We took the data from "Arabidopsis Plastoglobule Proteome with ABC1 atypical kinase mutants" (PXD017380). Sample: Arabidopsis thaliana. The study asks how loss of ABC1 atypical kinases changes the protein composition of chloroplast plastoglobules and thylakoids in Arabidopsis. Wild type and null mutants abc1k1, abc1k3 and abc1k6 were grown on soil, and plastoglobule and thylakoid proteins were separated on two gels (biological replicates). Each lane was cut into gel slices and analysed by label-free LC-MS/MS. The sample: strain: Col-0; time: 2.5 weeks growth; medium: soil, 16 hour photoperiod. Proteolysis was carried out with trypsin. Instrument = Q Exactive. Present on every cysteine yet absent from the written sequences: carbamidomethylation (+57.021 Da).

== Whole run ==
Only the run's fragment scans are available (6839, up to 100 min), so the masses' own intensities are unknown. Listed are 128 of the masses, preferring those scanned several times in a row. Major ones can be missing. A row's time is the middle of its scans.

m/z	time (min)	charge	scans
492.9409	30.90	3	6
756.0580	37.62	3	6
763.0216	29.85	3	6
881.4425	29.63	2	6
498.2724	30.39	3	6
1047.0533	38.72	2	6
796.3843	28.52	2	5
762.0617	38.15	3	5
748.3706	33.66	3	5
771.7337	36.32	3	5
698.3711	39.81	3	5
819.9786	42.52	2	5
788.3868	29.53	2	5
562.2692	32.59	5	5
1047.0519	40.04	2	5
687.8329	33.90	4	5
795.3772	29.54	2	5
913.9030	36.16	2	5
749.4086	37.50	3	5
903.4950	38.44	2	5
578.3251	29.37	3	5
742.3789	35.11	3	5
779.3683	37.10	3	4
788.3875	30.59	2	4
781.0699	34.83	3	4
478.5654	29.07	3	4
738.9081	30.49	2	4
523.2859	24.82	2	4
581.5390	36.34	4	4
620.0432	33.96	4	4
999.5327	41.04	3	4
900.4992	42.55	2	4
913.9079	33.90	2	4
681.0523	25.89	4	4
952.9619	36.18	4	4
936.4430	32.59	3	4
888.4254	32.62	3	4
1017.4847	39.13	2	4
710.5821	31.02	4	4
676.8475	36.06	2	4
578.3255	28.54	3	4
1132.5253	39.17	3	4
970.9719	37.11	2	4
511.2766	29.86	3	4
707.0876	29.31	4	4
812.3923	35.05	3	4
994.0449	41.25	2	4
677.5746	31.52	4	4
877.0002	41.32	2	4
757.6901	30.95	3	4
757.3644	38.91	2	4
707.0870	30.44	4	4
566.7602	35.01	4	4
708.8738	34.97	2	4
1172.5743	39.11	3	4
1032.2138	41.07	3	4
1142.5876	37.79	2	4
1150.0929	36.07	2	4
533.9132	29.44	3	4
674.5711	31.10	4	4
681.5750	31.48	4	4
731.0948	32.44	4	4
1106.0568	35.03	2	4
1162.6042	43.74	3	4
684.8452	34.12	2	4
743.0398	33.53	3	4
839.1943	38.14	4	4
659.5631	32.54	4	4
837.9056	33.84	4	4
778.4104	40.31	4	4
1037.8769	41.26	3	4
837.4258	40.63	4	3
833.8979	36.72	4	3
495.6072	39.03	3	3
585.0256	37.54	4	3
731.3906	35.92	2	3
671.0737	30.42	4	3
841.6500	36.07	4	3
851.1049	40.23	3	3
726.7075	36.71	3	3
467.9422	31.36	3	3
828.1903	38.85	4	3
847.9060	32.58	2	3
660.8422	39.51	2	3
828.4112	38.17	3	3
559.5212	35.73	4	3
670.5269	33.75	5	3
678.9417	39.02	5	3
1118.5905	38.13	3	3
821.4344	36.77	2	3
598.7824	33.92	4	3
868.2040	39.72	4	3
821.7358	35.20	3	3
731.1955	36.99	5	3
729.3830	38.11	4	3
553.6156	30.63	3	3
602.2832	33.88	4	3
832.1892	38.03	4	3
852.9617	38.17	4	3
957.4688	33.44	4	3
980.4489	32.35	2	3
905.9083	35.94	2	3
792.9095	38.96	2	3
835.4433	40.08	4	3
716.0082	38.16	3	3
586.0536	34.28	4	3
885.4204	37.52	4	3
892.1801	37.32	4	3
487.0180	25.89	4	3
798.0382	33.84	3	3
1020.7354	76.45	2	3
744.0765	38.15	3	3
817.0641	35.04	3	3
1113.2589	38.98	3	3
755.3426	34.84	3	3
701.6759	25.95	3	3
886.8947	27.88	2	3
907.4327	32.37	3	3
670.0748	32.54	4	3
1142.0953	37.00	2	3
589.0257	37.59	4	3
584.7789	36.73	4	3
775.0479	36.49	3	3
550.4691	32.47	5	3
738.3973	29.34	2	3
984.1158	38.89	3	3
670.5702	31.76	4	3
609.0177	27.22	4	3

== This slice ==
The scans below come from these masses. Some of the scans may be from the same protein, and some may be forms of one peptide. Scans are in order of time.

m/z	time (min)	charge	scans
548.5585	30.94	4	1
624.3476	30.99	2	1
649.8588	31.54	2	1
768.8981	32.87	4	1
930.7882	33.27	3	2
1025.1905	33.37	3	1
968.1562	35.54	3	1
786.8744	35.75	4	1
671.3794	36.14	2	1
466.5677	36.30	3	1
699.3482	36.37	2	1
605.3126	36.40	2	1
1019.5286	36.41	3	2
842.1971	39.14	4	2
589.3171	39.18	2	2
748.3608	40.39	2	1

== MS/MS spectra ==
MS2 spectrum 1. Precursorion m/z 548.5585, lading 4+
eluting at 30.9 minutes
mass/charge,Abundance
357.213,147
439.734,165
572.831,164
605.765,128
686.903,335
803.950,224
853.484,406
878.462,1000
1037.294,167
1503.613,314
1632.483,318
Assigned peaks: 686.903 -> y13²⁺; 803.950 -> y15²⁺; 853.484 -> y16²⁺; 357.213 -> int. SVVA
Plausible peptides:
* TTPSVVAYTKSGDRLVGQIAK	60%
Protein: Heat shock 70 kDa protein 6, chloroplastic (HSP70-6, Q9STW6), if the peptide is right

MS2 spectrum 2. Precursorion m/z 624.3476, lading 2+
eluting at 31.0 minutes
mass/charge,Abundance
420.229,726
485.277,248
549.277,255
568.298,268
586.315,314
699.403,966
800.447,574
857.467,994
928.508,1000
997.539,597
Assigned peaks: 549.277 -> y6; 485.277 -> b4; 586.315 -> b5; 699.403 -> b6; 800.447 -> b7; 857.467 -> b8; 928.508 -> b9; 568.298 -> b5-H2O; 420.229 -> b8-H2O²⁺; 997.539 -> b10-H2O
Plausible peptides:
* KQDITITGASTL	99%
Protein: Heat shock 70 kDa protein 6, chloroplastic (HSP70-6, Q9STW6) (or a close relative)

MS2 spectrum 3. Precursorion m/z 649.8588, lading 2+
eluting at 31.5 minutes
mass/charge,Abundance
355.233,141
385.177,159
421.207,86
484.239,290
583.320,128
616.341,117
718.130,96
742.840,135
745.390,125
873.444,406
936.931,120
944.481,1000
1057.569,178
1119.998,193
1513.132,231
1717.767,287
Assigned peaks: 616.341 -> y6; 745.390 -> y7; 873.444 -> y8; 944.481 -> y9; 1057.569 -> y10; 355.233 -> b4
Plausible peptides:
* AGIIAQEVAGDVR	90%
Protein: Elongation factor 2 (LOS1, Q9ASR1)

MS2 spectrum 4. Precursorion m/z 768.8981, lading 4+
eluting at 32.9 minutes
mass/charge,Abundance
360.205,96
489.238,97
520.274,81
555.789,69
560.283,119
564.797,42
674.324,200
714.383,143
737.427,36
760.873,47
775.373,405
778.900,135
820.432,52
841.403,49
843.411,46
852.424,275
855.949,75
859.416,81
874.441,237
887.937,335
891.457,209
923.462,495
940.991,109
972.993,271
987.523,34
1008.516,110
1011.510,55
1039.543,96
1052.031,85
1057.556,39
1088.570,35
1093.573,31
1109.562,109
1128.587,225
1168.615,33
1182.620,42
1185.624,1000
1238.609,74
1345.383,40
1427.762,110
Assigned peaks: 360.205 -> y3; 489.238 -> y4; 560.283 -> y5; 674.324 -> y6; 775.373 -> y7; 874.441 -> y8; 987.523 -> y9; 1088.570 -> y10; 1185.624 -> y11; 1427.762 -> y14; 714.383 -> y14²⁺; 778.900 -> y15²⁺; 852.424 -> y16²⁺; 887.937 -> y17²⁺; 923.462 -> y18²⁺; 972.993 -> y19²⁺; 1008.516 -> y20²⁺; 1052.031 -> y21²⁺; 1238.609 -> y25²⁺; 1057.556 -> b11; 1128.587 -> b12; 843.411 -> y16-H2O²⁺; 855.949 -> y17-CH4SO²⁺; 891.457 -> y18-CH4SO²⁺; 940.991 -> y19-CH4SO²⁺; 737.427 -> b8-H2O; 1039.543 -> b11-H2O
Plausible peptides:
* VVGIDLGTTNSAVAAM(ox)EGGKPTIVTNAEGQR	99%
Protein: Heat shock 70 kDa protein 6, chloroplastic (HSP70-6, Q9STW6) (or a close relative)

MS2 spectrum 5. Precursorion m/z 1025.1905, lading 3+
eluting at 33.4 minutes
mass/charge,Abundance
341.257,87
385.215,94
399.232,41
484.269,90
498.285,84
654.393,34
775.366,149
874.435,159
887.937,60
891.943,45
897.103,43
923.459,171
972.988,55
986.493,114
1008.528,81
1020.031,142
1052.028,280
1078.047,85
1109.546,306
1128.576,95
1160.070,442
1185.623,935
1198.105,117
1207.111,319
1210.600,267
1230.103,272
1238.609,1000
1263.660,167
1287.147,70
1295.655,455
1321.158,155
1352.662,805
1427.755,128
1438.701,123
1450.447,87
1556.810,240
Against scan 4, the neutral mass is about 0.99 Da heavier. Recurring here: scan 4's y8, y11, y14, y17²⁺, y18²⁺, y19²⁺, y20²⁺ and y21²⁺.
Assigned peaks: 775.366 -> y7; 874.435 -> y8; 1185.623 -> y11; 1427.755 -> y14; 1556.810 -> y15; 887.937 -> y17²⁺; 923.459 -> y18²⁺; 972.988 -> y19²⁺; 1008.528 -> y20²⁺; 1052.028 -> y21²⁺; 1109.546 -> y22²⁺; 1160.070 -> y23²⁺; 1210.600 -> y24²⁺; 1295.655 -> y26²⁺; 484.269 -> b5; 654.393 -> b7; 1020.031 -> y21-CH4SO²⁺; 1230.103 -> y25-H2O²⁺; 1287.147 -> y26-NH3²⁺
Plausible peptides:
* VVGIDLGTTN(deam)SAVAAM(ox)EGGKPTIVTNAEGQR	85%
Protein: Heat shock 70 kDa protein 6, chloroplastic (HSP70-6, Q9STW6) (or a close relative)

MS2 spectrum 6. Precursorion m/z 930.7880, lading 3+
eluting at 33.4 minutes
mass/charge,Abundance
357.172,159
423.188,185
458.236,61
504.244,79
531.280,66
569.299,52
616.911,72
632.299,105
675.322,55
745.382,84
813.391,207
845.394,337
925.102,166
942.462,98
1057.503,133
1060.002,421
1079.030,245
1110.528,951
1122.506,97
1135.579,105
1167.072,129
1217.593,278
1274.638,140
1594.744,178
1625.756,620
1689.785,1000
Assigned peaks: 504.244 -> y4; 632.299 -> y5; 1689.785 -> y14; 845.394 -> y14²⁺; 1060.002 -> y19²⁺; 1110.528 -> y20²⁺; 1167.072 -> y21²⁺; 1217.593 -> y22²⁺; 357.172 -> b3; 942.462 -> y8-CH4SO; 813.391 -> y14-CH4SO²⁺; 925.102 -> prec-NH3³⁺
Plausible peptides:
* QDITITGASTLPKDEVDQM(ox)VQEAER	90%
Protein: Heat shock 70 kDa protein 6, chloroplastic (HSP70-6, Q9STW6)

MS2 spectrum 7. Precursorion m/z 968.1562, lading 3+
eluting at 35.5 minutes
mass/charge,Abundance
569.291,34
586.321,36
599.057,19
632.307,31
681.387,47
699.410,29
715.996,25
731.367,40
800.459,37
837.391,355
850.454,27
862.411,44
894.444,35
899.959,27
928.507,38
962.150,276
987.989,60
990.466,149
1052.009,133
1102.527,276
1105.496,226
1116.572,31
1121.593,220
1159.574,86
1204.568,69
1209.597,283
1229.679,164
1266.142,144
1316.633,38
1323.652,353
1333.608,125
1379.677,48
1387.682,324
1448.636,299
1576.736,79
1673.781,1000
Relative to scan 2, this peptide measures about 1654.77 Da heavier. Recurring here: that scan's b5, b6, b7 and b9.
Assigned peaks: 632.307 -> y5; 731.367 -> y6; 862.411 -> y7; 990.466 -> y8; 1105.496 -> y9; 1204.568 -> y10; 1333.608 -> y11; 1448.636 -> y12; 1576.736 -> y13; 1673.781 -> y14; 837.391 -> y14²⁺; 987.989 -> y17²⁺; 1052.009 -> y19²⁺; 1102.527 -> y20²⁺; 1209.597 -> y22²⁺; 1266.142 -> y23²⁺; 1323.652 -> y24²⁺; 1387.682 -> y25²⁺; 586.321 -> b5; 699.410 -> b6; 800.459 -> b7; 928.507 -> b9; 1229.679 -> b12; 569.291 -> b5-NH3; 681.387 -> b6-H2O; 962.150 -> prec-H2O³⁺
Plausible peptides:
* KQDITITGASTLPKDEVDQMVQEAER	99%
Protein: Heat shock 70 kDa protein 6, chloroplastic (HSP70-6, Q9STW6)

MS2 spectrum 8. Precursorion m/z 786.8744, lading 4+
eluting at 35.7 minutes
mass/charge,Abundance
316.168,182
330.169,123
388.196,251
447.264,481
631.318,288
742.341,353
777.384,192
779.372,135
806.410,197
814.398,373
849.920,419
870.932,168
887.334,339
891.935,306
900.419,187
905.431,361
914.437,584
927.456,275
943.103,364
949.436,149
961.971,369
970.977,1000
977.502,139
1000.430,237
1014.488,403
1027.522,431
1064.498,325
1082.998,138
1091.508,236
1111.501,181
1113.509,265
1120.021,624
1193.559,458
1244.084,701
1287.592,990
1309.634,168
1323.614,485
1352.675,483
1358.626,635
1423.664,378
Assigned peaks: no ion series assigned
Plausible peptides: no reliable match

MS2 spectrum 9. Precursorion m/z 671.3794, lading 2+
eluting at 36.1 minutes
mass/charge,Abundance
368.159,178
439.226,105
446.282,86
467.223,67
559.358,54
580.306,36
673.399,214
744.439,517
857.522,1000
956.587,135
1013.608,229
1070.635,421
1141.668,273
Assigned peaks: 559.358 -> y5; 673.399 -> y6; 744.439 -> y7; 857.522 -> y8; 956.587 -> y9; 1013.608 -> y10; 1070.635 -> y11; 1141.668 -> y12; 368.159 -> b5-H2O; 467.223 -> b6-H2O; 580.306 -> b7-H2O
Plausible peptides:
* EAAGGVLANLALSR	99%
Protein: phosphoglucomutase (alpha-D-glucose-1,6-bisphosphate-dependent) (AT9943_LOCUS2029, A0A7G2DSK9)

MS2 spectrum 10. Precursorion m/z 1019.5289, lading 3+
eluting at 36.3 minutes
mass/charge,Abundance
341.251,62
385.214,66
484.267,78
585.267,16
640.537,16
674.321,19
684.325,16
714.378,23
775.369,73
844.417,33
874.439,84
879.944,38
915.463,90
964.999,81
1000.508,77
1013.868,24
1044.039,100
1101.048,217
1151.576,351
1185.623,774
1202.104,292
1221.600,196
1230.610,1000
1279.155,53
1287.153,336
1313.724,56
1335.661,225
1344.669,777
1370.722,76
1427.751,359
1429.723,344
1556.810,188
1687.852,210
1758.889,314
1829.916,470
Against scan 4, the neutral mass is about 16.00 Da lighter. The peaks in common include scan 4's y6, y7, y8, y11, y14 and y14²⁺. Moved by the same mass, divided by the ion's charge: that scan's y16²⁺ to 844.417, y17²⁺ to 879.944, y18²⁺ to 915.463, y19²⁺ to 964.999, y20²⁺ to 1000.508.
Assigned peaks: 674.321 -> y6; 775.369 -> y7; 874.439 -> y8; 1185.623 -> y11; 1313.724 -> y12; 1370.722 -> y13; 1427.751 -> y14; 714.378 -> y14²⁺; 1556.810 -> y15; 1687.852 -> y16; 844.417 -> y16²⁺; 1758.889 -> y17; 879.944 -> y17²⁺; 1829.916 -> y18; 915.463 -> y18²⁺; 964.999 -> y19²⁺; 1000.508 -> y20²⁺; 1044.039 -> y21²⁺; 1101.048 -> y22²⁺; 1151.576 -> y23²⁺; 1202.104 -> y24²⁺; 1230.610 -> y25²⁺; 1287.153 -> y26²⁺; 1344.669 -> y27²⁺; 1429.723 -> y29²⁺; 484.267 -> b5; 1221.600 -> y25-H2O²⁺; 1335.661 -> y27-H2O²⁺; 1013.868 -> prec-NH3³⁺
Plausible peptides:
* VVGIDLGTTNSAVAAMEGGKPTIVTNAEGQR	99%
Protein: Heat shock 70 kDa protein 6, chloroplastic (HSP70-6, Q9STW6) (or a close relative)

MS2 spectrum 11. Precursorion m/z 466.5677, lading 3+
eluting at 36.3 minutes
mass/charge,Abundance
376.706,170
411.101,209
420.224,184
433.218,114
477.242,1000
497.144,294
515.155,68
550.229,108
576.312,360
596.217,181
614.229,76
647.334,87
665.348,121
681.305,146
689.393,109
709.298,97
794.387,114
Assigned peaks: 420.224 -> y4; 477.242 -> y5; 576.312 -> y6; 689.393 -> y7; 497.144 -> b4; 596.217 -> b5; 709.298 -> b6; 681.305 -> a6
Plausible peptides:
* DIDEVILVGGSTR with an aluminium ion in place of three protons (+23.958 Da) (unlocalised)	90%
Protein: Heat shock 70 kDa protein 6, chloroplastic (HSP70-6, Q9STW6) (or a close relative)

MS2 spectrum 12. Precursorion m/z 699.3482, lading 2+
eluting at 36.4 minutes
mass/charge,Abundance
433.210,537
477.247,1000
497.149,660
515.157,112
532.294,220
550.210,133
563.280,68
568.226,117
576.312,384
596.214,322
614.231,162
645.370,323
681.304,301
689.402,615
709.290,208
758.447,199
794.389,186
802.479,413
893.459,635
Assigned peaks: 477.247 -> y5; 576.312 -> y6; 689.402 -> y7; 802.479 -> y8; 497.149 -> b4; 596.214 -> b5; 709.290 -> b6; 568.226 -> a5; 681.304 -> a6
Plausible peptides:
* DIDEVILVGGSTR with an aluminium ion in place of three protons (+23.958 Da); the site is not settled	40%
Protein: Heat shock 70 kDa protein 6, chloroplastic (HSP70-6, Q9STW6) (or a close relative), if the peptide is right

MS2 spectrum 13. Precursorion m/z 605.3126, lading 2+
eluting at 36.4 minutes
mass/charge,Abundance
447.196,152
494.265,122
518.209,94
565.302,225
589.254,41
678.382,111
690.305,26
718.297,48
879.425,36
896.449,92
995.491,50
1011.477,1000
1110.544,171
Assigned peaks: 494.265 -> y4; 565.302 -> y5; 678.382 -> y6; 896.449 -> y7; 1011.477 -> y8; 1110.544 -> y9; 879.425 -> y7-NH3
Plausible peptides:
* VVDW(diox)LAAEFK	90%
Protein: Heat shock 70 kDa protein 6, chloroplastic (HSP70-6, Q9STW6)

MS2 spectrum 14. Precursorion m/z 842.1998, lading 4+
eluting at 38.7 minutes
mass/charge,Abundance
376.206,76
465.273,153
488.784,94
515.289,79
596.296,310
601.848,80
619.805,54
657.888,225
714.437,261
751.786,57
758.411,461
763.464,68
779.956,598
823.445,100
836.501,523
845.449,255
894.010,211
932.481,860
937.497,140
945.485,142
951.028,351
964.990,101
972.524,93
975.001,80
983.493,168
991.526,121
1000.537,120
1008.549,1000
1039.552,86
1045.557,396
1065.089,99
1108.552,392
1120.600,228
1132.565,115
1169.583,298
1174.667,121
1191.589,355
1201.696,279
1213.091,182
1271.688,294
Assigned peaks: no ion series assigned
Plausible peptides: no peptide assigned

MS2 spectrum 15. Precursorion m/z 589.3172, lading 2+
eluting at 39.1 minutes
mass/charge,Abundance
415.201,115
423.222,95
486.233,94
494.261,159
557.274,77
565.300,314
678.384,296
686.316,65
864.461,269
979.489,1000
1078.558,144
Relative to scan 13, this peptide measures about 31.99 Da lighter. The peaks in common include scan 13's y4, y5 and y6. Moved by the same mass: scan 13's y7 to 864.461, y8 to 979.489, y9 to 1078.558.
Assigned peaks: 423.222 -> y3; 494.261 -> y4; 565.300 -> y5; 678.384 -> y6; 864.461 -> y7; 979.489 -> y8; 1078.558 -> y9; 415.201 -> int. DWL; 486.233 -> int. DWLA
Plausible peptides:
* VVDWLAAEFK	99%
Protein: Heat shock 70 kDa protein 6, chloroplastic (HSP70-6, Q9STW6)

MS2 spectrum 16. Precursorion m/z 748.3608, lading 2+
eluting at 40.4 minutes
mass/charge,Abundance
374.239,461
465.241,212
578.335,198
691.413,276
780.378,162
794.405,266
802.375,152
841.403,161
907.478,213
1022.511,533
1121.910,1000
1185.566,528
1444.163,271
Assigned peaks: 465.241 -> y4; 578.335 -> y5; 794.405 -> y7; 907.478 -> y8; 1022.511 -> y9; 1185.566 -> y10
Plausible peptides:
* YFYDITDLGNFK	99%
Protein: 3-isopropylmalate dehydratase large subunit, chloroplastic (IIL1, Q94AR8)

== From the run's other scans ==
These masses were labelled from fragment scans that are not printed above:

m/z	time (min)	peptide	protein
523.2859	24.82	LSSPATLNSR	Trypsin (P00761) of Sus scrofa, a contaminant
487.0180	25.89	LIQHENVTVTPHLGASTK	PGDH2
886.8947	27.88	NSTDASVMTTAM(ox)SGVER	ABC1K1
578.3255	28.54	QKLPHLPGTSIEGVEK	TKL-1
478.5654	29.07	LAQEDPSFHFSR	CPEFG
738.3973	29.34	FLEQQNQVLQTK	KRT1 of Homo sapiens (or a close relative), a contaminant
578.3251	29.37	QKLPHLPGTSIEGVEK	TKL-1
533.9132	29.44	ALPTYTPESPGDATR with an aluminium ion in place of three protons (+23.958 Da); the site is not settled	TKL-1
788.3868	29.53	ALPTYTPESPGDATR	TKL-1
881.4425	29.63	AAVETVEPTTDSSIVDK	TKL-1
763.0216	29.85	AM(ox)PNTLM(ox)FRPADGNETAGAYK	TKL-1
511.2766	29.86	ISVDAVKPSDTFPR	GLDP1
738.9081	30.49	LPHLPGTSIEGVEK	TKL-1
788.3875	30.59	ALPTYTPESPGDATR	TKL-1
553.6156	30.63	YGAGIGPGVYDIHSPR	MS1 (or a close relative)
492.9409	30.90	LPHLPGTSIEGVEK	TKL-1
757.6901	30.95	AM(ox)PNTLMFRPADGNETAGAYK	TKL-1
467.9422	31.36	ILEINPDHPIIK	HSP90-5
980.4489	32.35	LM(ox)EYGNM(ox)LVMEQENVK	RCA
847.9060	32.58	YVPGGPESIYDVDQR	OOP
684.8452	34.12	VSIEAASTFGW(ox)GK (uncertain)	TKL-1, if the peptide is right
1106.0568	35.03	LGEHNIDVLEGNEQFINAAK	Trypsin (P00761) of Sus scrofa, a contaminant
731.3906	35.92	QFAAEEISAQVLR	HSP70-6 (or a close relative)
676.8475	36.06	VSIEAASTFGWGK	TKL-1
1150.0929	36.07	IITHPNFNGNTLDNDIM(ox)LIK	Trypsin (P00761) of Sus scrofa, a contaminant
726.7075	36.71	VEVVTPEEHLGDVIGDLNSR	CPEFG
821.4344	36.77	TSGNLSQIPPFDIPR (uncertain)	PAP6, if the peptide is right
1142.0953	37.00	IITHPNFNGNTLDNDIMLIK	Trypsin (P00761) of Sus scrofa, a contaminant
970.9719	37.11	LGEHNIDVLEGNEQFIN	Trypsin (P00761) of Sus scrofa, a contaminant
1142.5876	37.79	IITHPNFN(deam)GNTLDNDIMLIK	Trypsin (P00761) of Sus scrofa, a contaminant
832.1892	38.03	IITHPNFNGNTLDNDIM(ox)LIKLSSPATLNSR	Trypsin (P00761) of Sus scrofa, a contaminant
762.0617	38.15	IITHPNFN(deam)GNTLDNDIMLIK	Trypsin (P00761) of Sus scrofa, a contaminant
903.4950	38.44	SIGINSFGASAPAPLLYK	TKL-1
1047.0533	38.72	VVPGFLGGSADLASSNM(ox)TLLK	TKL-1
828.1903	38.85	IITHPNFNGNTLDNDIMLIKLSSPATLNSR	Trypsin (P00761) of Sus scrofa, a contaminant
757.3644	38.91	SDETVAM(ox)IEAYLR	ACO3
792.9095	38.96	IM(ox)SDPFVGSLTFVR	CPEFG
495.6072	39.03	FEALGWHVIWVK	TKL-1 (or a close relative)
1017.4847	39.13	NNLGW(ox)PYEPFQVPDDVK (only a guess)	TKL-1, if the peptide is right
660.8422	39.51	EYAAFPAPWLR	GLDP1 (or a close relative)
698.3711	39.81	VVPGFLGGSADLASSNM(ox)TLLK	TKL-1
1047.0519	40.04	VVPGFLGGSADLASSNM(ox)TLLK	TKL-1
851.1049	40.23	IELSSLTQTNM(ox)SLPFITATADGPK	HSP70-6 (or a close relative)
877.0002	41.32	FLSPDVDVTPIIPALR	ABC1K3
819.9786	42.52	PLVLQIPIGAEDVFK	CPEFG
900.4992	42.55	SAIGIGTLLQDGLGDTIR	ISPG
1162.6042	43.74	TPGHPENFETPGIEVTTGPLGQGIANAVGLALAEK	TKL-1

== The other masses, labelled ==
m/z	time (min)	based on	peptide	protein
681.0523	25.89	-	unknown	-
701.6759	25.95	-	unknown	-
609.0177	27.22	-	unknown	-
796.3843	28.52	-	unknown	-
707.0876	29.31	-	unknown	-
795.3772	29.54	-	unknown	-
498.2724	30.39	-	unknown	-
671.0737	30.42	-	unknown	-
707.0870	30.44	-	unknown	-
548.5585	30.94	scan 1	TTPSVVAYTKSGDRLVGQIAK (uncertain)	HSP70-6, if the peptide is right
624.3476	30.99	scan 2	KQDITITGASTL	HSP70-6 (or a close relative)
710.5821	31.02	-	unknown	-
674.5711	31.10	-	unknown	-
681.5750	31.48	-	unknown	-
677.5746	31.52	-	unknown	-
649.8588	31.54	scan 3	AGIIAQEVAGDVR	LOS1
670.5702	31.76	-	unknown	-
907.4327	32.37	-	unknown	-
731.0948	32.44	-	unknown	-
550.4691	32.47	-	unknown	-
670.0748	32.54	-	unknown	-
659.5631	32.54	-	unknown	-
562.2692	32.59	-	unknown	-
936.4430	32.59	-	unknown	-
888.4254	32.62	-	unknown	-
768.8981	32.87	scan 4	VVGIDLGTTNSAVAAM(ox)EGGKPTIVTNAEGQR	HSP70-6 (or a close relative)
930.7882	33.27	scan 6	QDITITGASTLPKDEVDQM(ox)VQEAER	HSP70-6
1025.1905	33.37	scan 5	VVGIDLGTTN(deam)SAVAAM(ox)EGGKPTIVTNAEGQR	HSP70-6 (or a close relative)
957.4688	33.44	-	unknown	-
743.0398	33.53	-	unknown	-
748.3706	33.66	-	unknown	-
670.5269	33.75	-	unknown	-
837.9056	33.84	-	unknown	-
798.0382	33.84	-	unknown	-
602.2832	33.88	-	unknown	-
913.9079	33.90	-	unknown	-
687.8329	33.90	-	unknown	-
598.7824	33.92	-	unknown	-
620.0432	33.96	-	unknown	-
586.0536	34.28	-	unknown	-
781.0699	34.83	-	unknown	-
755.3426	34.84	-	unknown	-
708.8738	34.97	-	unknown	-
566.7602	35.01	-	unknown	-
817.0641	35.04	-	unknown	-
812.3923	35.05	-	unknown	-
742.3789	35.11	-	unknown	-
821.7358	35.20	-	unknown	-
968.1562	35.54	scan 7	KQDITITGASTLPKDEVDQMVQEAER	HSP70-6
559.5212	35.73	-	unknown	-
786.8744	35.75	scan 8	unknown	-
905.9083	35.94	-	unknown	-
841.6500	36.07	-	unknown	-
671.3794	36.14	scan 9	EAAGGVLANLALSR	phosphoglucomutase (alpha-D-glucose-1,6-bisphosphate-dependent) (A0A7G2DSK9)
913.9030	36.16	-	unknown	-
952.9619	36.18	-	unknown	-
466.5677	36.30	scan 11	DIDEVILVGGSTR with an aluminium ion in place of three protons (+23.958 Da) (unlocalised)	HSP70-6 (or a close relative)
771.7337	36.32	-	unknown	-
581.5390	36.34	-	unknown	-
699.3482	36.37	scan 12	DIDEVILVGGSTR plus an aluminium ion in place of three protons (+23.958 Da), site not determined (only a guess)	HSP70-6 (or a close relative), if the peptide is right
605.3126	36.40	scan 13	VVDW(diox)LAAEFK	HSP70-6
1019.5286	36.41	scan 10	VVGIDLGTTNSAVAAMEGGKPTIVTNAEGQR	HSP70-6 (or a close relative)
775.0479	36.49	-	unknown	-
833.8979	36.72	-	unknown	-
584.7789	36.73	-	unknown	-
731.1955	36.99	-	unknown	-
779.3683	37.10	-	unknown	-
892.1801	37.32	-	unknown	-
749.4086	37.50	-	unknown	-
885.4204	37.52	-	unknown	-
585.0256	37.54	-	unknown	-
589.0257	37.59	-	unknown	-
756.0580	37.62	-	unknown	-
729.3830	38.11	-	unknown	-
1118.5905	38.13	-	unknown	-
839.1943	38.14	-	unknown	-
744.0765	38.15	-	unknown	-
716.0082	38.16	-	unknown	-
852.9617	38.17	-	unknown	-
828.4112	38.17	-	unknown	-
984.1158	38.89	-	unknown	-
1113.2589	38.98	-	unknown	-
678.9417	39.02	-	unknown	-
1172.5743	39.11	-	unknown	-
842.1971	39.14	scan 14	unknown	-
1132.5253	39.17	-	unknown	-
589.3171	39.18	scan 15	VVDWLAAEFK	HSP70-6
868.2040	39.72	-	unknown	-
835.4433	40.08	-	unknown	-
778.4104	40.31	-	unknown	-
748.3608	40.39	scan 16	YFYDITDLGNFK	IIL1
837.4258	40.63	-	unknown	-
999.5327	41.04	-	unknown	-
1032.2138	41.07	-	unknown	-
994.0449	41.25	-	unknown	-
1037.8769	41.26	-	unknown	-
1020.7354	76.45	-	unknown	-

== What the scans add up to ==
- Scans 2, 4, 5, 6, 7, 10, 11, 13 and 15: 6 peptides of Heat shock 70 kDa protein 6, chloroplastic (HSP70-6, Q9STW6). These scans cover residues 80-110, 307-316, 404-416 and 567-592 of its 718 residues. 3 of the peptides could also come from a close relative. Scans 1 and 12 may belong here too.